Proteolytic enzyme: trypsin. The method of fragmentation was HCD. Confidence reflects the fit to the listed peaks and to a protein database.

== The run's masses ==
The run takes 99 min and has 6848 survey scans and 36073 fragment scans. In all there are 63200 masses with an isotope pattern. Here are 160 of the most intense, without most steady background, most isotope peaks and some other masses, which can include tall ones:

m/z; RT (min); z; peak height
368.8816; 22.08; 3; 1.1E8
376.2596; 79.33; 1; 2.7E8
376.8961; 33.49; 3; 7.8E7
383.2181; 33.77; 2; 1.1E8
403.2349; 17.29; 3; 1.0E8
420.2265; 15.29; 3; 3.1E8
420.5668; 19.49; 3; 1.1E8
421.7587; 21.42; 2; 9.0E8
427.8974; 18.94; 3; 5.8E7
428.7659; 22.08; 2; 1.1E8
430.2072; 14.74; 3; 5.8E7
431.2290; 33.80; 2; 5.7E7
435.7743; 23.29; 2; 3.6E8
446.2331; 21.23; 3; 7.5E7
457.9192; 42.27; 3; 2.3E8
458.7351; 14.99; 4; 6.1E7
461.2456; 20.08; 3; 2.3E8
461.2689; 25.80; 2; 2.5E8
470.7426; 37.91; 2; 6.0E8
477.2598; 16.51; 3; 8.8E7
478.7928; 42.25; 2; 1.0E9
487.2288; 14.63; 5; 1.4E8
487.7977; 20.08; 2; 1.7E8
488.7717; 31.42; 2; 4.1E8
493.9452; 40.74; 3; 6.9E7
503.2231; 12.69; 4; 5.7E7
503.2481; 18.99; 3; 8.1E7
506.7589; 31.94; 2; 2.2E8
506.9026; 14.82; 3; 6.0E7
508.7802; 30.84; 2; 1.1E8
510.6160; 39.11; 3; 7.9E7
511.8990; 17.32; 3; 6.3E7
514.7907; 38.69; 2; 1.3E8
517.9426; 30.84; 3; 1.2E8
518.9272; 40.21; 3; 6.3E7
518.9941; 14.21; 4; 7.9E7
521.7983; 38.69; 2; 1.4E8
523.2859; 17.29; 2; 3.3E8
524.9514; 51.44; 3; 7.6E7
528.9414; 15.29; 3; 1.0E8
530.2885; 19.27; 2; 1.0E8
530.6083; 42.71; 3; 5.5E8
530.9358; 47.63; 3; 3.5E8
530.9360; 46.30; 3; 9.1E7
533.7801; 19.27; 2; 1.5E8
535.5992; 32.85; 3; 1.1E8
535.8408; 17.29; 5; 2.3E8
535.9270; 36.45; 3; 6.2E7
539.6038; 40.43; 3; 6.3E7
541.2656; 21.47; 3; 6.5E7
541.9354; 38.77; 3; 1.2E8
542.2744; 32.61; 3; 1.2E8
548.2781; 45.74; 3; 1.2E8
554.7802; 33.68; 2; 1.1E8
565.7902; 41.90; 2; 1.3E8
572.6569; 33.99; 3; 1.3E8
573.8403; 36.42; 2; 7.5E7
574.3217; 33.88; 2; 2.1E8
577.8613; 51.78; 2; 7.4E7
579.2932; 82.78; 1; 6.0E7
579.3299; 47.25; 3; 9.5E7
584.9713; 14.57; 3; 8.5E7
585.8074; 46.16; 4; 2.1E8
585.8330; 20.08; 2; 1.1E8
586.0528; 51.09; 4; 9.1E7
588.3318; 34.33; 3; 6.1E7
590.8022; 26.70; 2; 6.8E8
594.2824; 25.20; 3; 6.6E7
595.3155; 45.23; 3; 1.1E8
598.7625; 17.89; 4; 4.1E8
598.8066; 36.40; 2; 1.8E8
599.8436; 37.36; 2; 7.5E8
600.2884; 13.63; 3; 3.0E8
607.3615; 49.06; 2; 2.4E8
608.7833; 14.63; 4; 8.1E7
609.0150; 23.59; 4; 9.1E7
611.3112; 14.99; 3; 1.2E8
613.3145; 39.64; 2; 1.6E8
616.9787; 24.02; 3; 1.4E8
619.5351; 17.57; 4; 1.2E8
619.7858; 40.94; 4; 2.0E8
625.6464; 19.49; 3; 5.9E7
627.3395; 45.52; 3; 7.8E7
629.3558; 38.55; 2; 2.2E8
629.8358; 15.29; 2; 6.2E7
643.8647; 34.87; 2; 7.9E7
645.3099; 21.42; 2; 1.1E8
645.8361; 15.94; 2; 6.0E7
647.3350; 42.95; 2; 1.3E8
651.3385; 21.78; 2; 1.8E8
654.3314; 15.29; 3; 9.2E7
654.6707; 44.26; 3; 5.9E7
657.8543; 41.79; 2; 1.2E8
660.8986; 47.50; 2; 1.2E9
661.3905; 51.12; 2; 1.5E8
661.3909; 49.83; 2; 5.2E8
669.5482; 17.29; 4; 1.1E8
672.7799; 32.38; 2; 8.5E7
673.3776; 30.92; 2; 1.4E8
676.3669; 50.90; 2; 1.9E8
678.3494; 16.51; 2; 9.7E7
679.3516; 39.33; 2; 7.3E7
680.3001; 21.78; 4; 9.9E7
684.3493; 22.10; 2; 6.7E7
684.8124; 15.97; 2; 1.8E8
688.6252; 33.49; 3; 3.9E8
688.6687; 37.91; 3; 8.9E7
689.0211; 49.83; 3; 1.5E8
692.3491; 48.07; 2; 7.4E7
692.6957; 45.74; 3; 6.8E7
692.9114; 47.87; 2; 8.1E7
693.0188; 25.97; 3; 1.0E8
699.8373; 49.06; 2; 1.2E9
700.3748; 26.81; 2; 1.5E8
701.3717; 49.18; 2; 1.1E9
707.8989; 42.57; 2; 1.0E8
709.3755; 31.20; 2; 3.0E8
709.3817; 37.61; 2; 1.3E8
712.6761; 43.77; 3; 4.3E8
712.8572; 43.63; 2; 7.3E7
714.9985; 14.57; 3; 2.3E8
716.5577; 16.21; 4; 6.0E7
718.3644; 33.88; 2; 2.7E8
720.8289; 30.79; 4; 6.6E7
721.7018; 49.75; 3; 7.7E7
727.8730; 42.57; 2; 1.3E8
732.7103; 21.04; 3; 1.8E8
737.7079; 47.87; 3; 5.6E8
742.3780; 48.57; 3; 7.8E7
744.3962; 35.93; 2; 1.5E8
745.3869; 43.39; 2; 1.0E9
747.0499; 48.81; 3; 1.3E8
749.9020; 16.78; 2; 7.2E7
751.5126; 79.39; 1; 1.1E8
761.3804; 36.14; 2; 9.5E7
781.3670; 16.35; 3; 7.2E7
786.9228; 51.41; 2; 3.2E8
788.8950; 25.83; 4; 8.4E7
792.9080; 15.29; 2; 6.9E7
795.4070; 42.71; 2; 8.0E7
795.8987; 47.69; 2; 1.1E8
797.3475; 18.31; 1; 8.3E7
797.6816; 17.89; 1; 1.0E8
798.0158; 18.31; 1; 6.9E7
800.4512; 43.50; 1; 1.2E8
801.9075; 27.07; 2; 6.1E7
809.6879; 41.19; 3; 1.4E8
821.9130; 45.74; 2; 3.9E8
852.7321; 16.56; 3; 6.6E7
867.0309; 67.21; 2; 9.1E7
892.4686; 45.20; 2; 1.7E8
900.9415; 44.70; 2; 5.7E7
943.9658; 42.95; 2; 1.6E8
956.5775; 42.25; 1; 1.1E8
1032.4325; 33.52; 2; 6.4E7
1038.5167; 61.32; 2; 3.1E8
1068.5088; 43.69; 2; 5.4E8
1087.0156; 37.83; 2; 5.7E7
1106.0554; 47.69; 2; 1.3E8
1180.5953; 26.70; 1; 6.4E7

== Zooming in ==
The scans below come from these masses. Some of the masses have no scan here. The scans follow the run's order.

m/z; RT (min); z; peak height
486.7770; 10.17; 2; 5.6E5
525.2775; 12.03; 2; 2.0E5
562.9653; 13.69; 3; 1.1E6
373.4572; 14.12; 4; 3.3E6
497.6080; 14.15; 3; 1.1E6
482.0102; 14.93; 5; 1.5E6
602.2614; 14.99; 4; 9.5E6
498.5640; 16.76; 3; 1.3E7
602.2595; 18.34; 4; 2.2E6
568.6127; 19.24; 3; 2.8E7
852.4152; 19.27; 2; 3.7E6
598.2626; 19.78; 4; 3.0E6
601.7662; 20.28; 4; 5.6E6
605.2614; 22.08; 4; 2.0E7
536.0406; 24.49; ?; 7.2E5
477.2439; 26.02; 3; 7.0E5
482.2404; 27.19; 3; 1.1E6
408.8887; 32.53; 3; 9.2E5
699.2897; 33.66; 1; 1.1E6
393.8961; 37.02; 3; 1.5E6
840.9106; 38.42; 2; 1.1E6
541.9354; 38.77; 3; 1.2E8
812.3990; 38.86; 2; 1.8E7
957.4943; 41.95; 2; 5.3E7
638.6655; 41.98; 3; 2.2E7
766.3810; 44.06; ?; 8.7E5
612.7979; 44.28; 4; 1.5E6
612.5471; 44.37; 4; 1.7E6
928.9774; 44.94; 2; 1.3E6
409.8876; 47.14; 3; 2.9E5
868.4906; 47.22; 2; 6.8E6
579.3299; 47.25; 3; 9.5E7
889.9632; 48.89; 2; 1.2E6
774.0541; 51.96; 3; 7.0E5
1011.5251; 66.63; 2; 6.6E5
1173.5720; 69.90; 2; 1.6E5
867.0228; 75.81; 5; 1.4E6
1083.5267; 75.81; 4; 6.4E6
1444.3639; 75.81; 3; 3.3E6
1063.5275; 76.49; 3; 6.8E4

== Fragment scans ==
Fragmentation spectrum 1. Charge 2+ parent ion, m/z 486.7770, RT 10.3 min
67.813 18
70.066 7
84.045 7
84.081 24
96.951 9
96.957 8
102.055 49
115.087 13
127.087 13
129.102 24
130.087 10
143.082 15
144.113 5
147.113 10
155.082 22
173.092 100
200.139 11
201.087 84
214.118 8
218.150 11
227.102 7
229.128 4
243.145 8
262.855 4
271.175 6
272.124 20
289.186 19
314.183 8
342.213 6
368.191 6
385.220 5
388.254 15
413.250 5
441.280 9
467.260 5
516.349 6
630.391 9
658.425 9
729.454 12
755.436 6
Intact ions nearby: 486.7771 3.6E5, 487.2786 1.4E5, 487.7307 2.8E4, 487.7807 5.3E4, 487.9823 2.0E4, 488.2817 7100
Peptide: unidentified

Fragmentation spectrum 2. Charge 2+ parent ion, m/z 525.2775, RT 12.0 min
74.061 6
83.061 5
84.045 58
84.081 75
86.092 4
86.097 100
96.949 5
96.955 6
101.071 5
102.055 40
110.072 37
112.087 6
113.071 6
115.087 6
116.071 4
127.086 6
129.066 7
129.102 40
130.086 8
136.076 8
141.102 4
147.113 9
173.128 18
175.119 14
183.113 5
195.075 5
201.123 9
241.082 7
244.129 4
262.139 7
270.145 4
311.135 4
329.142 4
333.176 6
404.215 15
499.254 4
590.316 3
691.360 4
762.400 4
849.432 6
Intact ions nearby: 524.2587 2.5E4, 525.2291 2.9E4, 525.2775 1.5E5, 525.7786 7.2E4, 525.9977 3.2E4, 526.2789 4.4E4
Peptide: ISSATSVAADK
How sure: almost certain, 99%
Peak labels:
74.061 6 imm. T
83.061 5 none
84.045 58 none
84.081 75 imm. K-NH3
86.092 4 none
86.097 100 imm. L/I
96.949 5 none
96.955 6 none
101.071 5 none
102.055 40 none
110.072 37 none
112.087 6 none
113.071 6 none
115.087 6 none
116.071 4 none
127.086 6 none
129.066 7 none
129.102 40 y1-H2O
130.086 8 y1-NH3
136.076 8 none
141.102 4 none
147.113 9 y1
173.128 18 a2
175.119 14 none
183.113 5 b2-H2O
195.075 5 none
201.123 9 b2
241.082 7 none
244.129 4 y2-H2O
262.139 7 y2
270.145 4 b3-H2O
311.135 4 none
329.142 4 none
333.176 6 y3
404.215 15 y4
499.254 4 none
590.316 3 y6
691.360 4 y7
762.400 4 y8
849.432 6 y9

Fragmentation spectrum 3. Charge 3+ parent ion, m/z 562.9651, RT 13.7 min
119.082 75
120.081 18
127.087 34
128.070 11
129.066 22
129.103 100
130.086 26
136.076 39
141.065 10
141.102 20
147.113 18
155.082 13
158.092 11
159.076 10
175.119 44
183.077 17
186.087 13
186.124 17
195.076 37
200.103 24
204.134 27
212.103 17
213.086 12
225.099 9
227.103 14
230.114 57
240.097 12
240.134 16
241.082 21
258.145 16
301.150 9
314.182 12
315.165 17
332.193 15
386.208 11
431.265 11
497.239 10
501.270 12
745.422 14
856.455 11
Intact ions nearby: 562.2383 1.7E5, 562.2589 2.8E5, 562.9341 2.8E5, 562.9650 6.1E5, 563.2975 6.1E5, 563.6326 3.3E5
Peptide: TQAQGTNLQEK(+57.02)VQGK
How sure: about even, 60%
Other possibilities: TQAQGTNLQE(+57.02)KVQGK (less likely, 15%); other (less likely, 25%)
Too few site-determining ions to place the modification firmly.
Peak labels for the first candidate:
119.082 75 none
120.081 18 none
127.087 34 none
128.070 11 none
129.066 22 none
129.103 100 y1-H2O
130.086 26 y1-NH3
136.076 39 none
141.065 10 none
141.102 20 none
147.113 18 y1
155.082 13 none
158.092 11 none
159.076 10 none
175.119 44 none
183.077 17 none
186.087 13 none
186.124 17 y2-H2O
195.076 37 none
200.103 24 none
204.134 27 y2
212.103 17 b2-H2O
213.086 12 b2-NH3
225.099 9 none
227.103 14 none
230.114 57 b2
240.097 12 none
240.134 16 none
241.082 21 none
258.145 16 none
301.150 9 b3
314.182 12 y3-H2O
315.165 17 y3-NH3
332.193 15 y3
386.208 11 none
431.265 11 y4
497.239 10 none
501.270 12 none
745.422 14 y6
856.455 11 y7-NH3

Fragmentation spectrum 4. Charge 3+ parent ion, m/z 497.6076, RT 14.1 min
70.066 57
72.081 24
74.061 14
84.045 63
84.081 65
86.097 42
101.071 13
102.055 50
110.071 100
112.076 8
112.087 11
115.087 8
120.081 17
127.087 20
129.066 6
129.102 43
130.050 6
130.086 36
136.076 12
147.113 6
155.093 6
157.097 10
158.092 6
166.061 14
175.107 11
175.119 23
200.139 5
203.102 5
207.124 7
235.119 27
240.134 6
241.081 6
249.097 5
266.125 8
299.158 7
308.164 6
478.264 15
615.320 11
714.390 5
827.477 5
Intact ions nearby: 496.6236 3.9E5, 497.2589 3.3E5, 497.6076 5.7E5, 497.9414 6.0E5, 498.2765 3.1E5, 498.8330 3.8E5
Peptide: TTPHQVLVHTTTR
How sure: almost certain, 99%
Peak labels:
70.066 57 imm. P
72.081 24 imm. V
74.061 14 a1
84.045 63 imm. Q-NH3
84.081 65 none
86.097 42 imm. L/I
101.071 13 imm. Q
102.055 50 none
110.071 100 imm. H
112.076 8 none
112.087 11 imm. R-NH3
115.087 8 none
120.081 17 none
127.087 20 none
129.066 6 none
129.102 43 none
130.050 6 none
130.086 36 none
136.076 12 none
147.113 6 none
155.093 6 none
157.097 10 none
158.092 6 y1-NH3
166.061 14 none
175.107 11 a2
175.119 23 y1
200.139 5 none
203.102 5 b2
207.124 7 PH-CO internal
235.119 27 PH internal
240.134 6 none
241.081 6 none
249.097 5 none
266.125 8 HQ internal
299.158 7 y5-H2O²⁺
308.164 6 y5²⁺
478.264 15 y4
615.320 11 y5
714.390 5 y6
827.477 5 y7

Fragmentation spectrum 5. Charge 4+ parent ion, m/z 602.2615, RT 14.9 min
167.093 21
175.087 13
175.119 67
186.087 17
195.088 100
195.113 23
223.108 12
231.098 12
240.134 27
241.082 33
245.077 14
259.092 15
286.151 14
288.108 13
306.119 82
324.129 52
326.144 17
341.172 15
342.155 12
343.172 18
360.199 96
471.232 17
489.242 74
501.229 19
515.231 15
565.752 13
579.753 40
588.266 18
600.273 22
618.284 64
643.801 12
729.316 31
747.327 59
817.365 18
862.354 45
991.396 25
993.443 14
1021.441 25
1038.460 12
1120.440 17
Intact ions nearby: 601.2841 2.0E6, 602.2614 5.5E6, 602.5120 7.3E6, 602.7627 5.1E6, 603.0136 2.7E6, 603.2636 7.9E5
Peptide: HGEW(+15.99)RPSYEKEEDEEEGQR
How sure: about even, 55%
Other possibilities: HGEWRP(+15.99)SYEKEEDEEEGQR (less likely, 10%); other (less likely, 35%)
Too few site-determining ions to place the modification firmly.
Peak labels for the first candidate:
167.093 21 a2
175.087 13 none
175.119 67 y1
186.087 17 GQ internal
195.088 100 b2
195.113 23 none
223.108 12 none
231.098 12 EE-CO internal
240.134 27 none
241.082 33 EE-H2O internal
245.077 14 ED internal
259.092 15 EE internal
286.151 14 y2-NH3
288.108 13 none
306.119 82 b3-H2O
324.129 52 b3
326.144 17 none
341.172 15 none
342.155 12 none
343.172 18 y3-NH3
360.199 96 y3
471.232 17 y4-H2O
489.242 74 y4
501.229 19 none
515.231 15 b8²⁺
565.752 13 none
579.753 40 b9²⁺
588.266 18 none
600.273 22 y5-H2O
618.284 64 y5
643.801 12 b10²⁺
729.316 31 y6-H2O
747.327 59 y6
817.365 18 none
862.354 45 y7
991.396 25 y8
993.443 14 none
1021.441 25 none
1038.460 12 none
1120.440 17 y9

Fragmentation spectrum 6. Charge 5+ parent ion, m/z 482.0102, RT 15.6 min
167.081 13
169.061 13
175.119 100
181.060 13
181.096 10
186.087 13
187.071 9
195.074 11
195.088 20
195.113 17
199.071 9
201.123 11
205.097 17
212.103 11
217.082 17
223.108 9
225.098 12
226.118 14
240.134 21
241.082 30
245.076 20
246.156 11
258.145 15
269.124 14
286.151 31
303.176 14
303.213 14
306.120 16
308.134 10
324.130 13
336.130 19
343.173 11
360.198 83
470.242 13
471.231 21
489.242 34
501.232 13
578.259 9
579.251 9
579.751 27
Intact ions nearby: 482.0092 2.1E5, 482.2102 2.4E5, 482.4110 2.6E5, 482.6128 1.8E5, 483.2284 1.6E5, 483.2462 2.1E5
Peptide: HGEW(+15.99)RPSYEKEEDEEEGQR
How sure: less likely, 30%
Other possibilities: HGEWRP(+15.99)SYEKEEDEEEGQR (less likely, 5%); other (more likely than not, 65%)
Too few site-determining ions to place the modification firmly.
Peak labels for the first candidate:
167.081 13 none
169.061 13 GE-H2O internal
175.119 100 y1
181.060 13 none
181.096 10 none
186.087 13 GQ internal
187.071 9 GE internal
195.074 11 none
195.088 20 b2
195.113 17 none
199.071 9 none
201.123 11 none
205.097 17 none
212.103 11 none
217.082 17 ED-CO internal
223.108 9 none
225.098 12 none
226.118 14 none
240.134 21 EK-H2O internal
241.082 30 none
245.076 20 ED internal
246.156 11 none
258.145 15 EK internal
269.124 14 none
286.151 31 y2-NH3
303.176 14 y2
303.213 14 none
306.120 16 b3-H2O
308.134 10 none
324.130 13 b3
336.130 19 none
343.173 11 y3-NH3
360.198 83 y3
470.242 13 none
471.231 21 y4-H2O
489.242 34 y4
501.232 13 none
578.259 9 none
579.251 9 none
579.751 27 b9²⁺

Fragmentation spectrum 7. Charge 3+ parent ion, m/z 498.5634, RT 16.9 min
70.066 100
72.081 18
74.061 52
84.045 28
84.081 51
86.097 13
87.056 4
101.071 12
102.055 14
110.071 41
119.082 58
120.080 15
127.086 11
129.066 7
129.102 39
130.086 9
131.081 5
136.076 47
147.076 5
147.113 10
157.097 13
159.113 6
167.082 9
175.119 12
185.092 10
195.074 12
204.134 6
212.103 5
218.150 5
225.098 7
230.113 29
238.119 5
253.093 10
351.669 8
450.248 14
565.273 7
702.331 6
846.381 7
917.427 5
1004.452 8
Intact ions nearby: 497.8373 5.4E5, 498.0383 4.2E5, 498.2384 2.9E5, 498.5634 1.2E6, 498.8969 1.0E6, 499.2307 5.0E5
Peptide: TQYPSAGSHDQFR
How sure: almost certain, 99%
Peak labels:
70.066 100 imm. P
72.081 18 none
74.061 52 a1
84.045 28 imm. Q-NH3
84.081 51 none
86.097 13 none
87.056 4 none
101.071 12 imm. Q
102.055 14 none
110.071 41 imm. H
119.082 58 none
120.080 15 imm. F
127.086 11 none
129.066 7 AG internal
129.102 39 none
130.086 9 none
131.081 5 none
136.076 47 imm. Y
147.076 5 none
147.113 10 none
157.097 13 PS-CO internal
159.113 6 none
167.082 9 PS-H2O internal
175.119 12 y1
185.092 10 PS internal
195.074 12 none
204.134 6 none
212.103 5 b2-H2O
218.150 5 none
225.098 7 SH internal
230.113 29 b2
238.119 5 none
253.093 10 HD internal
351.669 8 y5²⁺
450.248 14 y3
565.273 7 y4
702.331 6 y5
846.381 7 y7
917.427 5 y8
1004.452 8 y9

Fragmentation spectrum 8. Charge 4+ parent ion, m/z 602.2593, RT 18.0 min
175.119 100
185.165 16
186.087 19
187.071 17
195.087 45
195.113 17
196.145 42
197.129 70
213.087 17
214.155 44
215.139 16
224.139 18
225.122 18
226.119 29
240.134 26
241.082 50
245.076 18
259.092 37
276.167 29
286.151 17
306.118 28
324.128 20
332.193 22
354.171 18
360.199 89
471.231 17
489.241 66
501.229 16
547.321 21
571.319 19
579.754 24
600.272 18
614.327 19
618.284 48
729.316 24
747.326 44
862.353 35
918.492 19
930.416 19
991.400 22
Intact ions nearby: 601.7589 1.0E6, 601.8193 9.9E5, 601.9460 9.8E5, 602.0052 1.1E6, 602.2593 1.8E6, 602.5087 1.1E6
Peptide: HGEW(+15.99)RPSYEKEEDEEEGQR
How sure: about even, 60%
Other possibilities: HGEWRP(+15.99)SYEKEEDEEEGQR (less likely, 15%); other (less likely, 25%)
Too few site-determining ions to place the modification firmly.
Peak labels for the first candidate:
175.119 100 y1
185.165 16 none
186.087 19 GQ internal
187.071 17 GE internal
195.087 45 b2
195.113 17 none
196.145 42 none
197.129 70 none
213.087 17 none
214.155 44 none
215.139 16 none
224.139 18 none
225.122 18 none
226.119 29 none
240.134 26 none
241.082 50 EE-H2O internal
245.076 18 ED internal
259.092 37 EE internal
276.167 29 none
286.151 17 y2-NH3
306.118 28 b3-H2O
324.128 20 b3
332.193 22 none
354.171 18 none
360.199 89 y3
471.231 17 y4-H2O
489.241 66 y4
501.229 16 none
547.321 21 none
571.319 19 none
579.754 24 b9²⁺
600.272 18 y5-H2O
614.327 19 none
618.284 48 y5
729.316 24 y6-H2O
747.326 44 y6
862.353 35 y7
918.492 19 none
930.416 19 none
991.400 22 y8

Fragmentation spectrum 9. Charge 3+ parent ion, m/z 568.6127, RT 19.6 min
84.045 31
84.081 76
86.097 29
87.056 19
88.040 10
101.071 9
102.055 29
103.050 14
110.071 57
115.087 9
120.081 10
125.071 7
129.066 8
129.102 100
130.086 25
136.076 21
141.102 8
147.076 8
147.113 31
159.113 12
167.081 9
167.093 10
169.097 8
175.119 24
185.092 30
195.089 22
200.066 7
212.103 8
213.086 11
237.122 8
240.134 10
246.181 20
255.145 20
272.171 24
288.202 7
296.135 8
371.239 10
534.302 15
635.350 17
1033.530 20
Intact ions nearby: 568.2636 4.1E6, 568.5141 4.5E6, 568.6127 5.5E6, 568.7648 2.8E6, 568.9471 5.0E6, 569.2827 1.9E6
Peptide: DPNSEKPATETYVPR
How sure: almost certain, 99%
Peak labels:
84.045 31 imm. E-H2O
84.081 76 imm. K-NH3
86.097 29 none
87.056 19 imm. N
88.040 10 a1
101.071 9 none
102.055 29 imm. E
103.050 14 none
110.071 57 none
115.087 9 none
120.081 10 none
125.071 7 none
129.066 8 none
129.102 100 none
130.086 25 none
136.076 21 imm. Y
141.102 8 none
147.076 8 none
147.113 31 none
159.113 12 none
167.081 9 none
167.093 10 none
169.097 8 none
175.119 24 y1
185.092 30 a2
195.089 22 none
200.066 7 none
212.103 8 none
213.086 11 b2
237.122 8 none
240.134 10 none
246.181 20 none
255.145 20 y2-NH3
272.171 24 y2
288.202 7 none
296.135 8 none
371.239 10 y3
534.302 15 y4
635.350 17 y5
1033.530 20 y9

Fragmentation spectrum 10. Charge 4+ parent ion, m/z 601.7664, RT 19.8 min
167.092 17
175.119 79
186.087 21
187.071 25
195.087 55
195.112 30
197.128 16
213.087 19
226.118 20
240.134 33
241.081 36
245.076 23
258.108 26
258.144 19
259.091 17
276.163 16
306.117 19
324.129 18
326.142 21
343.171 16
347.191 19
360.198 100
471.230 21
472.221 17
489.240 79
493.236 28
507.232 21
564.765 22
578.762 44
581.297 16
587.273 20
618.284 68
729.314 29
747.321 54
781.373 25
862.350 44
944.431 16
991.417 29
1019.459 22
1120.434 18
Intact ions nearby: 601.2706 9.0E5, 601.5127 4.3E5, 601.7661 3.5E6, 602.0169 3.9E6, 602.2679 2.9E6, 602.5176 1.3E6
Peptide: HGEWRPSYE(+14.02)KEEDEEEGQR
How sure: more likely than not, 80%
Other possibilities: other (less likely, 20%)
Peak labels:
167.092 17 a2
175.119 79 y1
186.087 21 GQ internal
187.071 25 GE internal
195.087 55 b2
195.112 30 none
197.128 16 none
213.087 19 none
226.118 20 none
240.134 33 KE-H2O internal
241.081 36 EE-H2O internal
245.076 23 ED internal
258.108 26 none
258.144 19 KE internal
259.091 17 EE internal
276.163 16 none
306.117 19 b3-H2O
324.129 18 b3
326.142 21 none
343.171 16 y3-NH3
347.191 19 none
360.198 100 y3
471.230 21 y4-H2O
472.221 17 none
489.240 79 y4
493.236 28 none
507.232 21 b8²⁺
564.765 22 none
578.762 44 b9²⁺
581.297 16 none
587.273 20 none
618.284 68 y5
729.314 29 y6-H2O
747.321 54 y6
781.373 25 none
862.350 44 y7
944.431 16 none
991.417 29 none
1019.459 22 none
1120.434 18 y9

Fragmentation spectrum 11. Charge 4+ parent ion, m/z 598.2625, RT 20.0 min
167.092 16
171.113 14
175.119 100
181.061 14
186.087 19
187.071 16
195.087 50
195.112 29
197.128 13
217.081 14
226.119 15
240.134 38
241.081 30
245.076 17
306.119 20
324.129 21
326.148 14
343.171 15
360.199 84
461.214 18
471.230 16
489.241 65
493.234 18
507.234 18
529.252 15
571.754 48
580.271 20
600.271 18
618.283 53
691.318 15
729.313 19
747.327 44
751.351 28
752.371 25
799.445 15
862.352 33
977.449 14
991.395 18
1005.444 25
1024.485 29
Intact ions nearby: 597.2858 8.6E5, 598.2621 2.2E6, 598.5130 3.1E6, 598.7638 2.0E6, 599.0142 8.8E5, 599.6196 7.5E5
Peptide: HGEWRPSYEKEEDEEEGQR
How sure: almost certain, 99%
Peak labels:
167.092 16 a2
171.113 14 none
175.119 100 y1
181.061 14 none
186.087 19 GQ internal
187.071 16 GE internal
195.087 50 b2
195.112 29 none
197.128 13 none
217.081 14 ED-CO internal
226.119 15 none
240.134 38 none
241.081 30 none
245.076 17 ED internal
306.119 20 b3-H2O
324.129 21 b3
326.148 14 none
343.171 15 y3-NH3
360.199 84 y3
461.214 18 none
471.230 16 y4-H2O
489.241 65 y4
493.234 18 none
507.234 18 b8²⁺
529.252 15 GEWR internal
571.754 48 b9²⁺
580.271 20 none
600.271 18 y5-H2O
618.283 53 y5
691.318 15 b11-H2O²⁺
729.313 19 y6-H2O
747.327 44 y6
751.351 28 none
752.371 25 none
799.445 15 none
862.352 33 y7
977.449 14 none
991.395 18 y8
1005.444 25 none
1024.485 29 none

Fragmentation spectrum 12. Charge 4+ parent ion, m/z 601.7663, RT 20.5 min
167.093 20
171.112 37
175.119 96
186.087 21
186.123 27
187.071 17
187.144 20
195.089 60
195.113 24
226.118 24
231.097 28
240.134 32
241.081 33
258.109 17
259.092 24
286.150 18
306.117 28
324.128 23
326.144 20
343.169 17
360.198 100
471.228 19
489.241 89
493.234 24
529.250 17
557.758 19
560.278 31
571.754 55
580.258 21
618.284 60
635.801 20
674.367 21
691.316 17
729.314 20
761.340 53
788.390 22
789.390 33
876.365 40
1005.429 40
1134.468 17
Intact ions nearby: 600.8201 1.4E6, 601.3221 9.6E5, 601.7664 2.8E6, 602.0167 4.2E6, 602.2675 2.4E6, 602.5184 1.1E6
Relative to scan 11, this peptide measures about 14.02 Da heavier. Recurring here: that scan's b2, b3, b9²⁺, y1, y3, y4 and y5. Shifted by that mass: scan 11's y6 to 761.34, y7 to 876.37.
Peptide: HGEWRPSYEKEEDE(+14.02)EEGQR
How sure: highly likely, 85%
Other possibilities: other (less likely, 15%)
Peak labels:
167.093 20 a2
171.112 37 none
175.119 96 y1
186.087 21 GQ internal
186.123 27 none
187.071 17 GE internal
187.144 20 none
195.089 60 b2
195.113 24 none
226.118 24 none
231.097 28 EE-CO internal
240.134 32 none
241.081 33 EE-H2O internal
258.109 17 none
259.092 24 EE internal
286.150 18 y2-NH3
306.117 28 b3-H2O
324.128 23 b3
326.144 20 none
343.169 17 y3-NH3
360.198 100 y3
471.228 19 y4-H2O
489.241 89 y4
493.234 24 none
529.250 17 GEWR internal
557.758 19 none
560.278 31 none
571.754 55 b9²⁺
580.258 21 none
618.284 60 y5
635.801 20 b10²⁺
674.367 21 none
691.316 17 b11-H2O²⁺
729.314 20 none
761.340 53 y6
788.390 22 none
789.390 33 none
876.365 40 y7
1005.429 40 none
1134.468 17 none

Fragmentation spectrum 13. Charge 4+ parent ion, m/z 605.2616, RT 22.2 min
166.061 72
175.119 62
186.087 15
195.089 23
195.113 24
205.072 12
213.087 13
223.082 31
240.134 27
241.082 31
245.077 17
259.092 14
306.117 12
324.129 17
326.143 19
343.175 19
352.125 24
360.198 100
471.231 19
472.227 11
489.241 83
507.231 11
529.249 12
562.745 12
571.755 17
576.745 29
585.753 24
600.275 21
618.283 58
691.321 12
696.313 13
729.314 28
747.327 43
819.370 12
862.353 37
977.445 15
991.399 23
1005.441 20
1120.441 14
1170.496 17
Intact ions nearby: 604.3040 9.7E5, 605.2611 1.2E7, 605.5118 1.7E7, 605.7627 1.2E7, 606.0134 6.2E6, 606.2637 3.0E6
Against scan 11, this peptide measures about 28.00 Da heavier. The peaks in common include that scan's y1, y3, y4, y5, y6, y7 and y8. Shifted by that mass, divided by the ion's charge: scan 11's b2 to 223.08, b3 to 352.13, b9²⁺ to 585.75.
Peptide: (+27.99)-HGEWRPSYEKEEDEEEGQR
How sure: more likely than not, 80%
Other possibilities: HGEWRPSYEK(+27.99)EEDEEEGQR (less likely, 5%); other (less likely, 15%)
Too few site-determining ions to place the modification firmly.
Peak labels for the first candidate:
166.061 72 b1
175.119 62 y1
186.087 15 GQ internal
195.089 23 a2
195.113 24 none
205.072 12 b2-H2O
213.087 13 none
223.082 31 b2
240.134 27 none
241.082 31 EE-H2O internal
245.077 17 ED internal
259.092 14 EE internal
306.117 12 none
324.129 17 a3
326.143 19 none
343.175 19 y3-NH3
352.125 24 b3
360.198 100 y3
471.231 19 y4-H2O
472.227 11 EWR internal
489.241 83 y4
507.231 11 none
529.249 12 GEWR internal
562.745 12 none
571.755 17 none
576.745 29 b9-H2O²⁺
585.753 24 b9²⁺
600.275 21 y5-H2O
618.283 58 y5
691.321 12 none
696.313 13 none
729.314 28 y6-H2O
747.327 43 y6
819.370 12 none
862.353 37 y7
977.445 15 none
991.399 23 y8
1005.441 20 none
1120.441 14 y9
1170.496 17 b9

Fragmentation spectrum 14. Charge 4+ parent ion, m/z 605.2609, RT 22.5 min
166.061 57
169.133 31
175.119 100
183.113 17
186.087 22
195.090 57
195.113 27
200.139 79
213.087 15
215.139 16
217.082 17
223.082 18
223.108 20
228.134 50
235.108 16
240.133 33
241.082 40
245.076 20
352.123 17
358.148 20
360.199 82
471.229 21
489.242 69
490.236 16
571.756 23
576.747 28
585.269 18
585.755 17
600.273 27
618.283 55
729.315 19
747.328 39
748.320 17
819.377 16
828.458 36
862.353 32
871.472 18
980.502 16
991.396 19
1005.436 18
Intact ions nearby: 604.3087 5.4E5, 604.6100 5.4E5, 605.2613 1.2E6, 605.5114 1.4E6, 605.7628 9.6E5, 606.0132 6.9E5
Relative to scan 11, this peptide measures about 27.99 Da heavier. Shared peaks include scan 11's y1, y3, y4, y5, y6, y7 and y8. Moved by the same mass, divided by the ion's charge: scan 11's b2 to 223.08, b3 to 352.12, b9²⁺ to 585.76.
Peptide: (+27.99)-HGEWRPSYEKEEDEEEGQR
How sure: more likely than not, 80%
Other possibilities: other (less likely, 20%)
Peak labels:
166.061 57 b1
169.133 31 none
175.119 100 y1
183.113 17 none
186.087 22 GQ internal
195.090 57 a2
195.113 27 none
200.139 79 none
213.087 15 none
215.139 16 none
217.082 17 ED-CO internal
223.082 18 b2
223.108 20 none
228.134 50 none
235.108 16 none
240.133 33 none
241.082 40 none
245.076 20 ED internal
352.123 17 b3
358.148 20 none
360.199 82 y3
471.229 21 y4-H2O
489.242 69 y4
490.236 16 none
571.756 23 none
576.747 28 b9-H2O²⁺
585.269 18 none
585.755 17 b9²⁺
600.273 27 y5-H2O
618.283 55 y5
729.315 19 y6-H2O
747.328 39 y6
748.320 17 none
819.377 16 none
828.458 36 none
862.353 32 y7
871.472 18 none
980.502 16 none
991.396 19 y8
1005.436 18 none

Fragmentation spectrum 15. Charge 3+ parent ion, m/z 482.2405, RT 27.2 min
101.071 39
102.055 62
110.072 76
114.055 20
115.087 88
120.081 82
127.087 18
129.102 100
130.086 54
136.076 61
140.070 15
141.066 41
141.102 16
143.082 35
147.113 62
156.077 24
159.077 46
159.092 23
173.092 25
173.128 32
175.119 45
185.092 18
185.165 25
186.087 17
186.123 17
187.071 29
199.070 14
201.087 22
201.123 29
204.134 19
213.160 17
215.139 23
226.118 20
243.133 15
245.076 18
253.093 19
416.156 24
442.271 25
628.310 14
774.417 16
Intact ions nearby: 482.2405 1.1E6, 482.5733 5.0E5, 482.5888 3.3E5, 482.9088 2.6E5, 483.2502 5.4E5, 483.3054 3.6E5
Peptide: AAEDANVYHDLVK
How sure: highly likely, 90%
Peak labels:
101.071 39 none
102.055 62 imm. E
110.072 76 imm. H
114.055 20 none
115.087 88 a2
120.081 82 none
127.087 18 none
129.102 100 y1-H2O
130.086 54 y1-NH3
136.076 61 imm. Y
140.070 15 none
141.066 41 none
141.102 16 none
143.082 35 b2
147.113 62 y1
156.077 24 none
159.077 46 none
159.092 23 none
173.092 25 none
173.128 32 none
175.119 45 none
185.092 18 none
185.165 25 none
186.087 17 none
186.123 17 none
187.071 29 none
199.070 14 none
201.087 22 none
201.123 29 none
204.134 19 none
213.160 17 none
215.139 23 none
226.118 20 none
243.133 15 none
245.076 18 none
253.093 19 none
416.156 24 YHD internal
442.271 25 none
628.310 14 none
774.417 16 y6

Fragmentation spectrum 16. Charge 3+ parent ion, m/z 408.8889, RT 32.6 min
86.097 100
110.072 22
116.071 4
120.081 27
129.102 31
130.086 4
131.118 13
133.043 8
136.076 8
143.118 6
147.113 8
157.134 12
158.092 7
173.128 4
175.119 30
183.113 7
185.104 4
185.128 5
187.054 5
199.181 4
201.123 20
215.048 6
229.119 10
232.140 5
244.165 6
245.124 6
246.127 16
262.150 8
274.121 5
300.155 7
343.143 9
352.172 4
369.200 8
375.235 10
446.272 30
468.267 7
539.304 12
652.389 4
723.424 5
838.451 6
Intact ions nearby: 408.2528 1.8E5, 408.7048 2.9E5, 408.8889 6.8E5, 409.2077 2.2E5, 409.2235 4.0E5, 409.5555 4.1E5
Peptide: LC(+57.02)LDALAVHGR
How sure: almost certain, 99%
Peak labels:
86.097 100 imm. L/I
110.072 22 imm. H
116.071 4 none
120.081 27 none
129.102 31 none
130.086 4 none
131.118 13 none
133.043 8 imm. C(cam)
136.076 8 none
143.118 6 none
147.113 8 none
157.134 12 AL-CO internal
158.092 7 y1-NH3
173.128 4 none
175.119 30 y1
183.113 7 none
185.104 4 y3²⁺
185.128 5 AL internal
187.054 5 none
199.181 4 none
201.123 20 LD-CO internal
215.048 6 none
229.119 10 LD internal
232.140 5 y2
244.165 6 none
245.124 6 none
246.127 16 a2
262.150 8 none
274.121 5 b2
300.155 7 LDA internal
343.143 9 none
352.172 4 y3-NH3
369.200 8 y3
375.235 10 none
446.272 30 none
468.267 7 y4
539.304 12 y5
652.389 4 y6
723.424 5 y7
838.451 6 y8

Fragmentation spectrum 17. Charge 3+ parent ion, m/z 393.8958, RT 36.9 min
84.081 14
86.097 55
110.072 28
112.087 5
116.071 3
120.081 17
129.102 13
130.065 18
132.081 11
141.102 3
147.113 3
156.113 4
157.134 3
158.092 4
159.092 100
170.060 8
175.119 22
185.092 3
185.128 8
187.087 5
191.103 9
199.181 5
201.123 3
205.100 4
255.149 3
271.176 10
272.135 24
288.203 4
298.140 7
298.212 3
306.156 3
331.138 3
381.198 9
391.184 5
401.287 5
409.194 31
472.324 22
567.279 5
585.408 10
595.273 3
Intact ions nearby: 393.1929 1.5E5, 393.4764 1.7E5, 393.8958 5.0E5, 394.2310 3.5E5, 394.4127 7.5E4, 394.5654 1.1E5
Peptide: RDHWLALIR
How sure: almost certain, 99%
Peak labels:
84.081 14 none
86.097 55 imm. L/I
110.072 28 imm. H
112.087 5 imm. R-NH3
116.071 3 none
120.081 17 none
129.102 13 none
130.065 18 none
132.081 11 none
141.102 3 none
147.113 3 none
156.113 4 none
157.134 3 LA-CO internal
158.092 4 y1-NH3
159.092 100 imm. W
170.060 8 none
175.119 22 y1
185.092 3 none
185.128 8 LA internal
187.087 5 none
191.103 9 none
199.181 5 none
201.123 3 none
205.100 4 b3²⁺
255.149 3 none
271.176 10 y2-NH3
272.135 24 b2
288.203 4 y2
298.140 7 b4²⁺
298.212 3 LAL internal
306.156 3 none
331.138 3 none
381.198 9 a3
391.184 5 b3-H2O
401.287 5 y3
409.194 31 b3
472.324 22 y4
567.279 5 a4
585.408 10 y5
595.273 3 b4

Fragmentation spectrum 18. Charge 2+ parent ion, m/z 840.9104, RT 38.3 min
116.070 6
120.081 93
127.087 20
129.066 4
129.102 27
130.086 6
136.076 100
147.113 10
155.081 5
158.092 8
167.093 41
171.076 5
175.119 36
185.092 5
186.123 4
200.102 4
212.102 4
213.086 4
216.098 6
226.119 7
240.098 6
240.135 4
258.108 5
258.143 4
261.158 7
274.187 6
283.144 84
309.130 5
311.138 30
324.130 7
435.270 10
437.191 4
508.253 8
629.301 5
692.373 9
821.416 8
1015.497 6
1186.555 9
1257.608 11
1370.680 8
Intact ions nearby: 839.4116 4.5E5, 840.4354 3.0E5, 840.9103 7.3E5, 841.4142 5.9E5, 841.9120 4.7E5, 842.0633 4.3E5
Peptide: FYLAGNH(+57.02)EQEFLR
How sure: more likely than not, 75%
Other possibilities: other (less likely, 25%)
Peak labels:
116.070 6 none
120.081 93 imm. F
127.087 20 none
129.066 4 AG internal
129.102 27 none
130.086 6 none
136.076 100 imm. Y
147.113 10 none
155.081 5 none
158.092 8 y1-NH3
167.093 41 none
171.076 5 none
175.119 36 y1
185.092 5 none
186.123 4 none
200.102 4 none
212.102 4 none
213.086 4 none
216.098 6 none
226.119 7 none
240.098 6 EQ-H2O internal
240.135 4 none
258.108 5 EQ internal
258.143 4 none
261.158 7 FL internal
274.187 6 none
283.144 84 a2
309.130 5 NH(+57.02) internal
311.138 30 b2
324.130 7 H(+57.02)E internal
435.270 10 y3
437.191 4 AGNH(+57.02) internal
508.253 8 y7²⁺
629.301 5 y10²⁺
692.373 9 y5
821.416 8 y6
1015.497 6 y7
1186.555 9 y9
1257.608 11 y10
1370.680 8 y11

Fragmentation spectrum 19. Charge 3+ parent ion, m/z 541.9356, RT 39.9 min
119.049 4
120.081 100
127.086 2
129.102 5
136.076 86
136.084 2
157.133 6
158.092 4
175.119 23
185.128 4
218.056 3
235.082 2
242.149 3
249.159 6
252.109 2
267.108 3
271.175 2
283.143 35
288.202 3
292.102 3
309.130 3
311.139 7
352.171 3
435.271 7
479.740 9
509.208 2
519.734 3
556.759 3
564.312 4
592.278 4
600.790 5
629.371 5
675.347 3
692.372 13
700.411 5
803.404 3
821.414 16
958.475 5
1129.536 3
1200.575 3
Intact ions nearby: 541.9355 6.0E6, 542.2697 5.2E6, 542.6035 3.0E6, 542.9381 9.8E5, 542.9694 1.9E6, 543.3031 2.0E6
Peptide: FYLAGNHEQEFLR
How sure: almost certain, 99%
Peak labels:
119.049 4 none
120.081 100 imm. F
127.086 2 none
129.102 5 none
136.076 86 imm. Y
136.084 2 none
157.133 6 LA-CO internal
158.092 4 y1-NH3
175.119 23 y1
185.128 4 LA internal
218.056 3 none
235.082 2 none
242.149 3 LAG internal
249.159 6 none
252.109 2 NH internal
267.108 3 HE internal
271.175 2 y2-NH3
283.143 35 a2
288.202 3 y2
292.102 3 none
309.130 3 GNH internal
311.139 7 b2
352.171 3 none
435.271 7 y3
479.740 9 y7²⁺
509.208 2 NHEQ internal
519.734 3 none
556.759 3 y9-NH3²⁺
564.312 4 y4
592.278 4 y10-NH3²⁺
600.790 5 y10²⁺
629.371 5 none
675.347 3 y5-NH3
692.372 13 y5
700.411 5 none
803.404 3 y6-H2O
821.414 16 y6
958.475 5 y7
1129.536 3 y9
1200.575 3 y10

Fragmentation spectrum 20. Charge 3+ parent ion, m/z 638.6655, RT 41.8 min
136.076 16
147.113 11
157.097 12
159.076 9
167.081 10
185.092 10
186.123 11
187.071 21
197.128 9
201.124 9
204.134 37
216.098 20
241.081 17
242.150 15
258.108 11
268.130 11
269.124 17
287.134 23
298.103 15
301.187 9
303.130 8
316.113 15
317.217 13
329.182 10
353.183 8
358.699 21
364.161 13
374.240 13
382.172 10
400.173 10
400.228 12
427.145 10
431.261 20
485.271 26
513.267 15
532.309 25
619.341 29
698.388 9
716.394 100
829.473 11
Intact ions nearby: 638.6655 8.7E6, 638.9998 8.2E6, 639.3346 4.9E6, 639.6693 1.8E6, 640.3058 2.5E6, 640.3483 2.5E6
Peptide: ASQLQEGEEILPSTGGIGK
How sure: almost certain, 99%
Peak labels:
136.076 16 none
147.113 11 y1
157.097 12 PS-CO internal
159.076 9 b2
167.081 10 PS-H2O internal
185.092 10 PS internal
186.123 11 y2-H2O
187.071 21 EG internal
197.128 9 none
201.124 9 none
204.134 37 y2
216.098 20 SQ internal
241.081 17 none
242.150 15 QL internal
258.108 11 QE internal
268.130 11 none
269.124 17 b3-H2O
287.134 23 b3
298.103 15 EGE-H2O internal
301.187 9 none
303.130 8 STGG internal
316.113 15 EGE internal
317.217 13 y3
329.182 10 SQL internal
353.183 8 none
358.699 21 y8²⁺
364.161 13 none
374.240 13 y4
382.172 10 none
400.173 10 none
400.228 12 none
427.145 10 none
431.261 20 y5
485.271 26 none
513.267 15 PSTGGI internal
532.309 25 y6
619.341 29 y7
698.388 9 y8-H2O
716.394 100 y8
829.473 11 y9

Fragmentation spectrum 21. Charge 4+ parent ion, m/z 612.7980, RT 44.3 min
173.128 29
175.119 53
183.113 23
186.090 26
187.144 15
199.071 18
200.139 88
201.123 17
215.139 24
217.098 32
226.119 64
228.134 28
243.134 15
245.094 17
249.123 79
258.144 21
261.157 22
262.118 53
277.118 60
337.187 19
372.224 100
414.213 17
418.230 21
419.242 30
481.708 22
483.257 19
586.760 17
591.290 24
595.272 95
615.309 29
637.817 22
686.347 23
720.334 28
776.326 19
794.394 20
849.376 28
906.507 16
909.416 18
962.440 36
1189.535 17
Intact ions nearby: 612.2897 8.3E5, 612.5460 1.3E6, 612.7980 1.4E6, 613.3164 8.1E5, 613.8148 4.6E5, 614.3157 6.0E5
Peptide: NLWHLSHEGDILEDTANEPQK with an M+2 precursor
How sure: highly likely, 90%
Peak labels:
173.128 29 none
175.119 53 none
183.113 23 none
186.090 26 none
187.144 15 none
199.071 18 none
200.139 88 a2
201.123 17 none
215.139 24 none
217.098 32 none
226.119 64 none
228.134 28 b2
243.134 15 none
245.094 17 none
249.123 79 none
258.144 21 y2-NH3
261.157 22 none
262.118 53 none
277.118 60 none
337.187 19 none
372.224 100 y3
414.213 17 b3
418.230 21 none
419.242 30 none
481.708 22 none
483.257 19 y4-H2O
586.760 17 b10-NH3²⁺
591.290 24 none
595.272 95 b10²⁺
615.309 29 y5
637.817 22 none
686.347 23 y6
720.334 28 none
776.326 19 none
794.394 20 none
849.376 28 none
906.507 16 none
909.416 18 none
962.440 36 none
1189.535 17 b10

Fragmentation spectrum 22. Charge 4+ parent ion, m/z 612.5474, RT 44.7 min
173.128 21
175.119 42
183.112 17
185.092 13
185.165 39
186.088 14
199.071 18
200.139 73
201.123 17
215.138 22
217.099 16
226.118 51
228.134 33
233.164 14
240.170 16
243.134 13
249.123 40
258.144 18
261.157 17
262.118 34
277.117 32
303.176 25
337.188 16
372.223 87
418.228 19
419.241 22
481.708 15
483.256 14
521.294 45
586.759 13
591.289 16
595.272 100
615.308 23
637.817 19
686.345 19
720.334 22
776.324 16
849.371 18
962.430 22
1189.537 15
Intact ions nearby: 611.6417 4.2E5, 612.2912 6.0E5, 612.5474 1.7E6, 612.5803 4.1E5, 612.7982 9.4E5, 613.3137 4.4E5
Peptide: NLWHLSHEGDILEDTANEPQK with an M+1 precursor
How sure: highly likely, 90%
Peak labels:
173.128 21 none
175.119 42 none
183.112 17 none
185.092 13 none
185.165 39 none
186.088 14 none
199.071 18 none
200.139 73 a2
201.123 17 none
215.138 22 none
217.099 16 none
226.118 51 none
228.134 33 b2
233.164 14 none
240.170 16 none
243.134 13 none
249.123 40 none
258.144 18 y2-NH3
261.157 17 none
262.118 34 none
277.117 32 none
303.176 25 none
337.188 16 none
372.223 87 y3
418.228 19 none
419.241 22 none
481.708 15 none
483.256 14 y4-H2O
521.294 45 none
586.759 13 b10-NH3²⁺
591.289 16 none
595.272 100 b10²⁺
615.308 23 y5
637.817 19 none
686.345 19 y6
720.334 22 none
776.324 16 none
849.371 18 none
962.430 22 none
1189.537 15 b10

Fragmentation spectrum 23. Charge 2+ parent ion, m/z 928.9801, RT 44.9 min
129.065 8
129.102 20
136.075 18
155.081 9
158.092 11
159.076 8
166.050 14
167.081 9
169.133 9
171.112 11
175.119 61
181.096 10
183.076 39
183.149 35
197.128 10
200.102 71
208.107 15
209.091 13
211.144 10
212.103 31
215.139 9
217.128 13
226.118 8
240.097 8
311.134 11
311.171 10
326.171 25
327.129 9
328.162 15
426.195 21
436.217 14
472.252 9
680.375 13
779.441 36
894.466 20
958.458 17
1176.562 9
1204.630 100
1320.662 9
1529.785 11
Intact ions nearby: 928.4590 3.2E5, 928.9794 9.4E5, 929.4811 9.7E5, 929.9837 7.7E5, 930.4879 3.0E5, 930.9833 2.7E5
Peptide: AQQPIDPNVDVTYAGLR
How sure: highly likely, 90%
Peak labels:
129.065 8 AG internal
129.102 20 none
136.075 18 imm. Y
155.081 9 none
158.092 11 y1-NH3
159.076 8 none
166.050 14 none
167.081 9 none
169.133 9 none
171.112 11 GL internal
175.119 61 y1
181.096 10 none
183.076 39 b2-NH3
183.149 35 PI-CO internal
197.128 10 none
200.102 71 b2
208.107 15 none
209.091 13 none
211.144 10 PI internal
212.103 31 PN internal
215.139 9 none
217.128 13 none
226.118 8 QP internal
240.097 8 none
311.134 11 b3-NH3
311.171 10 PNV internal
326.171 25 PID internal
327.129 9 DPN internal
328.162 15 b3
426.195 21 DPNV internal
436.217 14 none
472.252 9 none
680.375 13 y6
779.441 36 y7
894.466 20 y8
958.458 17 none
1176.562 9 none
1204.630 100 y11
1320.662 9 none
1529.785 11 y14

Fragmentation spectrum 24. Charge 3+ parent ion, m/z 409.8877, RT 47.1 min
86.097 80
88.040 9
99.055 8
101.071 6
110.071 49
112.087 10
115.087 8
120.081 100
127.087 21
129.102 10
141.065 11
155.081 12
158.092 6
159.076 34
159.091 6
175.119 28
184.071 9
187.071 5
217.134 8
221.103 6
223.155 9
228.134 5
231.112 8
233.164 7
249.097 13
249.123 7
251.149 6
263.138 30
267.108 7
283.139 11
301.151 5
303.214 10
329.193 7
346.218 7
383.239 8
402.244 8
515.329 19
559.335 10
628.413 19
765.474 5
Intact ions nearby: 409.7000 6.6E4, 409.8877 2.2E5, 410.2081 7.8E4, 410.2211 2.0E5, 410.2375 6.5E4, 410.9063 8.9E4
Peptide: DAFEHLINLR
How sure: almost certain, 99%
Peak labels:
86.097 80 imm. L/I
88.040 9 a1
99.055 8 none
101.071 6 none
110.071 49 imm. H
112.087 10 imm. R-NH3
115.087 8 none
120.081 100 imm. F
127.087 21 none
129.102 10 none
141.065 11 none
155.081 12 none
158.092 6 y1-NH3
159.076 34 a2
159.091 6 none
175.119 28 y1
184.071 9 none
187.071 5 b2
217.134 8 none
221.103 6 none
223.155 9 HL-CO internal
228.134 5 IN internal
231.112 8 none
233.164 7 none
249.097 13 EH-H2O internal
249.123 7 none
251.149 6 HL internal
263.138 30 none
267.108 7 EH internal
283.139 11 none
301.151 5 none
303.214 10 none
329.193 7 none
346.218 7 none
383.239 8 y6²⁺
402.244 8 y3
515.329 19 y4
559.335 10 none
628.413 19 y5
765.474 5 y6

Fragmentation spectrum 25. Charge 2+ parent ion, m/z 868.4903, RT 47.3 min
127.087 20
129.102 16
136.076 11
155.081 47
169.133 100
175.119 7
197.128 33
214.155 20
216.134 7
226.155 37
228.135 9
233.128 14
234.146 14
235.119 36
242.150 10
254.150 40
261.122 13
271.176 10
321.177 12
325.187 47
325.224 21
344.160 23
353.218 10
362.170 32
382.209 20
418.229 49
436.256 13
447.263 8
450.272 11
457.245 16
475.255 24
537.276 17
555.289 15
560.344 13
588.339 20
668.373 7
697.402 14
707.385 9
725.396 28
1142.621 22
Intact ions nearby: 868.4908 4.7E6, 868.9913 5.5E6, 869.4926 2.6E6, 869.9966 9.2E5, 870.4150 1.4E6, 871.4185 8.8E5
Peptide: VGPVQLPYTLLHPSSK
How sure: almost certain, 99%
Peak labels:
127.087 20 none
129.102 16 a2
136.076 11 imm. Y
155.081 47 none
169.133 100 none
175.119 7 none
197.128 33 none
214.155 20 none
216.134 7 y2-H2O
226.155 37 a3
228.135 9 none
233.128 14 none
234.146 14 y2
235.119 36 none
242.150 10 none
254.150 40 b3
261.122 13 none
271.176 10 none
321.177 12 y3
325.187 47 PVQ internal
325.224 21 a4
344.160 23 PYT-H2O internal
353.218 10 b4
362.170 32 PYT internal
382.209 20 GPVQ internal
418.229 49 y4
436.256 13 none
447.263 8 none
450.272 11 none
457.245 16 none
475.255 24 LPYT internal
537.276 17 y5-H2O
555.289 15 y5
560.344 13 none
588.339 20 PYTLL internal
668.373 7 y6
697.402 14 none
707.385 9 none
725.396 28 PYTLLH internal
1142.621 22 y10

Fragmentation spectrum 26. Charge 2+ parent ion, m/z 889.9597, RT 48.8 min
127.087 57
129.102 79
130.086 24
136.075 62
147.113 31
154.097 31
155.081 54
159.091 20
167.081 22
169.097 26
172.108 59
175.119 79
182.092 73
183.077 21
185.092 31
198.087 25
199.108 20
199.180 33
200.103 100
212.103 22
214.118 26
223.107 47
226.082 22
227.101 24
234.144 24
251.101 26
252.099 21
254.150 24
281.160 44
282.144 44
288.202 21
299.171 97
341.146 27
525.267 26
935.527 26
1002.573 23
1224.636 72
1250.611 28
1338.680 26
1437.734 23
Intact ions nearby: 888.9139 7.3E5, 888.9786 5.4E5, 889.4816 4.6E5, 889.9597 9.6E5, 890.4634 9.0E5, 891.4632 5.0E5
Peptide: no peptide assigned

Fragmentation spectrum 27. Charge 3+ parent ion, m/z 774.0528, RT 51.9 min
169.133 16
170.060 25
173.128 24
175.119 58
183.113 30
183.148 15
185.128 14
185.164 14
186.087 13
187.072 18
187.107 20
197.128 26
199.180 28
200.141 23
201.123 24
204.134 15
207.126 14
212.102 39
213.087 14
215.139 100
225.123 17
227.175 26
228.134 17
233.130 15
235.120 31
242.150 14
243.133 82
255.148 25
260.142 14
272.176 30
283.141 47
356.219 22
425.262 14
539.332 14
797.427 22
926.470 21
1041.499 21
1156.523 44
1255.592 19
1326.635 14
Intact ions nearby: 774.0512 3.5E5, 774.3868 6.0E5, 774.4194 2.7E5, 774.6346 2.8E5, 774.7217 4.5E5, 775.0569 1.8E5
Peptide: ELLLAGADPNAVDDEGESVLHR
How sure: highly likely, 90%
Peak labels:
169.133 16 none
170.060 25 none
173.128 24 none
175.119 58 y1
183.113 30 none
183.148 15 none
185.128 14 LA internal
185.164 14 none
186.087 13 NA internal
187.072 18 AD internal
187.107 20 SV internal
197.128 26 none
199.180 28 LL-CO internal
200.141 23 none
201.123 24 none
204.134 15 none
207.126 14 none
212.102 39 PN internal
213.087 14 DP internal
215.139 100 a2
225.123 17 b2-H2O
227.175 26 LL internal
228.134 17 none
233.130 15 none
235.120 31 none
242.150 14 LAG internal
243.133 82 b2
255.148 25 none
260.142 14 none
272.176 30 none
283.141 47 PNA internal
356.219 22 b3
425.262 14 y3
539.332 14 none
797.427 22 y7
926.470 21 y8
1041.499 21 y9
1156.523 44 y10
1255.592 19 y11
1326.635 14 y12

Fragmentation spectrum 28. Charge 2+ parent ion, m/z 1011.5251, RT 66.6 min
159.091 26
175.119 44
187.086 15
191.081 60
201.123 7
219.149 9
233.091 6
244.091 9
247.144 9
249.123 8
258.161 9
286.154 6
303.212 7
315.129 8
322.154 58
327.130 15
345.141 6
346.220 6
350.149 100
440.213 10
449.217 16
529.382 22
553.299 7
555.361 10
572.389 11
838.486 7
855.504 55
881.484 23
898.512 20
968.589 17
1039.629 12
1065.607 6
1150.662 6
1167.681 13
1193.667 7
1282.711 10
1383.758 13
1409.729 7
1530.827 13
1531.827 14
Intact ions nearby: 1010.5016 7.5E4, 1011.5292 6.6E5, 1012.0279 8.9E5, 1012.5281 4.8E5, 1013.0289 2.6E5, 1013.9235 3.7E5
Peptide: none found

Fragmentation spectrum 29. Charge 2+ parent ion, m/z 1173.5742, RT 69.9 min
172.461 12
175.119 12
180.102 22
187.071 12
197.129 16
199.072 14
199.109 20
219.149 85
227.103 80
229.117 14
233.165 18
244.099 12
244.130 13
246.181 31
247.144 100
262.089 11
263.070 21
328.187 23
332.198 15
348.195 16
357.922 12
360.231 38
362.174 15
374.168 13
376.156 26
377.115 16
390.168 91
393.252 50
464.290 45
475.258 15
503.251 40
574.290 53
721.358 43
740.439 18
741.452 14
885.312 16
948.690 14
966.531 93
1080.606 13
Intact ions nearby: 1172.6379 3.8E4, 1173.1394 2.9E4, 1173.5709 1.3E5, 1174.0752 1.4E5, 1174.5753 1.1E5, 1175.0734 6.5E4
Peptide: VFIM(+15.99)DNC(+57.02)EELIPEYLAFVK
How sure: highly likely, 90%
Peak labels:
172.461 12 none
175.119 12 none
180.102 22 none
187.071 12 none
197.129 16 none
199.072 14 none
199.109 20 none
219.149 85 a2
227.103 80 none
229.117 14 none
233.165 18 none
244.099 12 none
244.130 13 none
246.181 31 y2
247.144 100 b2
262.089 11 none
263.070 21 none
328.187 23 none
332.198 15 LAF internal
348.195 16 YLA internal
357.922 12 none
360.231 38 b3
362.174 15 none
374.168 13 none
376.156 26 IM(+15.99)D internal
377.115 16 M(+15.99)DN internal
390.168 91 PEY internal
393.252 50 y3
464.290 45 y4
475.258 15 none
503.251 40 IPEY internal
574.290 53 PEYLA internal
721.358 43 PEYLAF internal
740.439 18 y6
741.452 14 none
885.312 16 none
948.690 14 none
966.531 93 y8
1080.606 13 none

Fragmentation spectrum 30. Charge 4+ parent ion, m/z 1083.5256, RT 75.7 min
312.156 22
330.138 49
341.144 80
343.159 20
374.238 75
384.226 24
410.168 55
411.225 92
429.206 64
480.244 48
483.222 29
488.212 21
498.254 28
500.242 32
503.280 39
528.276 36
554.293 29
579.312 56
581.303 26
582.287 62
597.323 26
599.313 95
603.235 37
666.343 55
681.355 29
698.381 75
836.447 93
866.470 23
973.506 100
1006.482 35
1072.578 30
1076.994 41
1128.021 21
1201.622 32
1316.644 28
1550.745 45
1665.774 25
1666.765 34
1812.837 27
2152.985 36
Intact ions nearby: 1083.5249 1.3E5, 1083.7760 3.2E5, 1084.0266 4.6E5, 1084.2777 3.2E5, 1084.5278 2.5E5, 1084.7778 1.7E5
Peptide: AVSQNVVPALESVFFDLNFTPNEFDSFDEVHGLYEGGIK
How sure: highly likely, 90%
Peak labels:
312.156 22 none
330.138 49 SQN internal
341.144 80 PNE internal
343.159 20 DLN internal
374.238 75 y4
384.226 24 none
410.168 55 FFD internal
411.225 92 PALE internal
429.206 64 VSQN internal
480.244 48 none
483.222 29 b5-NH3
488.212 21 PNEF internal
498.254 28 PALES internal
500.242 32 b5
503.280 39 y5
528.276 36 y10-NH3²⁺
554.293 29 none
579.312 56 none
581.303 26 b6-H2O
582.287 62 b6-NH3
597.323 26 PALESV internal
599.313 95 b6
603.235 37 PNEFD internal
666.343 55 y6
681.355 29 b7-NH3
698.381 75 b7
836.447 93 y8
866.470 23 b9
973.506 100 y9
1006.482 35 none
1072.578 30 y10
1076.994 41 y19²⁺
1128.021 21 none
1201.622 32 y11
1316.644 28 y12
1550.745 45 y14
1665.774 25 y15
1666.765 34 y15 13C
1812.837 27 y16
2152.985 36 y19

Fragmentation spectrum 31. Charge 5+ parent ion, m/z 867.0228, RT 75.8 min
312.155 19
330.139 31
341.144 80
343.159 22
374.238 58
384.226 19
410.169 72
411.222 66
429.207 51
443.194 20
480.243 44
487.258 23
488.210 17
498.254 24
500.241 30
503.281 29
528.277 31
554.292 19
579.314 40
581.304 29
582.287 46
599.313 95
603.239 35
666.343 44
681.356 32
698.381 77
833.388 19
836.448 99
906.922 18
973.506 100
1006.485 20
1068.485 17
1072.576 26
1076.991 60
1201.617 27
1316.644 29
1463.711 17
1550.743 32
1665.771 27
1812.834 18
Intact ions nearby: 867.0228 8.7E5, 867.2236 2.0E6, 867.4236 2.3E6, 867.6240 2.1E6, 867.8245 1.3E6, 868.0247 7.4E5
The same neutral mass as scan 30, at another charge and at about the same time. Shared peaks include that scan's y9, y10, y11, y12, y14, y15, y16 and y19²⁺.
Peptide: AVSQNVVPALESVFFDLNFTPNEFDSFDEVHGLYEGGIK
How sure: highly likely, 90%
Peak labels:
312.155 19 none
330.139 31 SQN internal
341.144 80 PNE internal
343.159 22 DLN internal
374.238 58 y4
384.226 19 none
410.169 72 FFD internal
411.222 66 PALE internal
429.207 51 VSQN internal
443.194 20 none
480.243 44 none
487.258 23 y9²⁺
488.210 17 PNEF internal
498.254 24 PALES internal
500.241 30 b5
503.281 29 y5
528.277 31 y10-NH3²⁺
554.292 19 none
579.314 40 none
581.304 29 b6-H2O
582.287 46 b6-NH3
599.313 95 b6
603.239 35 PNEFD internal
666.343 44 y6
681.356 32 b7-NH3
698.381 77 b7
833.388 19 y15²⁺
836.448 99 y8
906.922 18 y16²⁺
973.506 100 y9
1006.485 20 none
1068.485 17 y19-NH3²⁺
1072.576 26 y10
1076.991 60 y19²⁺
1201.617 27 y11
1316.644 29 y12
1463.711 17 y13
1550.743 32 y14
1665.771 27 y15
1812.834 18 y16

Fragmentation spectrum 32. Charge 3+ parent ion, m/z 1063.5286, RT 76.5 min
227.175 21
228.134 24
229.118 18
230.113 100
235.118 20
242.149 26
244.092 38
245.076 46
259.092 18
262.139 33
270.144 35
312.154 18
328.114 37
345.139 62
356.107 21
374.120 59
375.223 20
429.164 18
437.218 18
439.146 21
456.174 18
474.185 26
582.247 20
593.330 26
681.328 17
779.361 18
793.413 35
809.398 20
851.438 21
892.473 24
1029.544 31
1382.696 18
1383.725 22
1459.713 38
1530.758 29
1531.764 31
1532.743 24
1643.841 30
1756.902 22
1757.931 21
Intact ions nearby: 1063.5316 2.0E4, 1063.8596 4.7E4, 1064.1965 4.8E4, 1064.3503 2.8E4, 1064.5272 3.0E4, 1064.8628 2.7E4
Peptide: TQDEEVGDGTTSVIILAGEMLHVAEAFIDK
How sure: highly likely, 90%
Peak labels:
227.175 21 II internal
228.134 24 none
229.118 18 EV internal
230.113 100 b2
235.118 20 none
242.149 26 LAG internal
244.092 38 QD internal
245.076 46 DE internal
259.092 18 EE internal
262.139 33 y2
270.144 35 none
312.154 18 none
328.114 37 b3-NH3
345.139 62 b3
356.107 21 DEE-H2O internal
374.120 59 DEE internal
375.223 20 y3
429.164 18 none
437.218 18 none
439.146 21 none
456.174 18 b4-H2O
474.185 26 b4
582.247 20 none
593.330 26 y5
681.328 17 none
779.361 18 none
793.413 35 y7
809.398 20 none
851.438 21 none
892.473 24 y8
1029.544 31 y9
1382.696 18 none
1383.725 22 none
1459.713 38 y13
1530.758 29 y14
1531.764 31 y14 13C
1532.743 24 none
1643.841 30 y15
1756.902 22 y16
1757.931 21 none

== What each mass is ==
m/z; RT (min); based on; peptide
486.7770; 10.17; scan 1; unlabelled
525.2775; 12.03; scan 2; ISSATSVAADK
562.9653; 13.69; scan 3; TQAQGTNLQEK(+57.02)VQGK (uncertain)
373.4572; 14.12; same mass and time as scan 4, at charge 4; TTPHQVLVHTTTR
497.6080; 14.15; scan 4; TTPHQVLVHTTTR
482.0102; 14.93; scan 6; HGEW(+15.99)RPSYEKEEDEEEGQR (only a guess)
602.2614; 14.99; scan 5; HGEW(+15.99)RPSYEKEEDEEEGQR (uncertain)
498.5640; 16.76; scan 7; TQYPSAGSHDQFR
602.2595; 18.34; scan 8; HGEW(+15.99)RPSYEKEEDEEEGQR (uncertain)
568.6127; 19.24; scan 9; DPNSEKPATETYVPR
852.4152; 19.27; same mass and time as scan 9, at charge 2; DPNSEKPATETYVPR
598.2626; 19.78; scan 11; HGEWRPSYEKEEDEEEGQR
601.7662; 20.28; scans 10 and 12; HGEWRPSYEKEEDE(+14.02)EEGQR
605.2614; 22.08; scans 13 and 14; (+27.99)-HGEWRPSYEKEEDEEEGQR (site uncertain)
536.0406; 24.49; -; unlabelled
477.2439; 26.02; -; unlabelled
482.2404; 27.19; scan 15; AAEDANVYHDLVK
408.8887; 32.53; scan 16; LC(+57.02)LDALAVHGR
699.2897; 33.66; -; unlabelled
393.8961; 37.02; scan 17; RDHWLALIR
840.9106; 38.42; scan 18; FYLAGNH(+57.02)EQEFLR (uncertain)
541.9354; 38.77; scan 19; FYLAGNHEQEFLR
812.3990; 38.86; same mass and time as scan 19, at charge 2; FYLAGNHEQEFLR
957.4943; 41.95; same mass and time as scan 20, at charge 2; ASQLQEGEEILPSTGGIGK
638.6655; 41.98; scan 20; ASQLQEGEEILPSTGGIGK
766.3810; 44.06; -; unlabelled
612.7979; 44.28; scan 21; NLWHLSHEGDILEDTANEPQK with an M+2 precursor
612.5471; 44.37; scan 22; NLWHLSHEGDILEDTANEPQK with an M+1 precursor
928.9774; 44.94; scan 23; AQQPIDPNVDVTYAGLR
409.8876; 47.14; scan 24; DAFEHLINLR
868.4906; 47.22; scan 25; VGPVQLPYTLLHPSSK
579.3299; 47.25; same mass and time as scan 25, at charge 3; VGPVQLPYTLLHPSSK
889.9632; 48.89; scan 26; unlabelled
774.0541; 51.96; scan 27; ELLLAGADPNAVDDEGESVLHR
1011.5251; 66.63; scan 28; unlabelled
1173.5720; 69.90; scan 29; VFIM(+15.99)DNC(+57.02)EELIPEYLAFVK
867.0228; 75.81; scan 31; AVSQNVVPALESVFFDLNFTPNEFDSFDEVHGLYEGGIK
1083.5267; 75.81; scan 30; AVSQNVVPALESVFFDLNFTPNEFDSFDEVHGLYEGGIK
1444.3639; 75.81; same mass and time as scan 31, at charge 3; AVSQNVVPALESVFFDLNFTPNEFDSFDEVHGLYEGGIK
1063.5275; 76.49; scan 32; TQDEEVGDGTTSVIILAGEMLHVAEAFIDK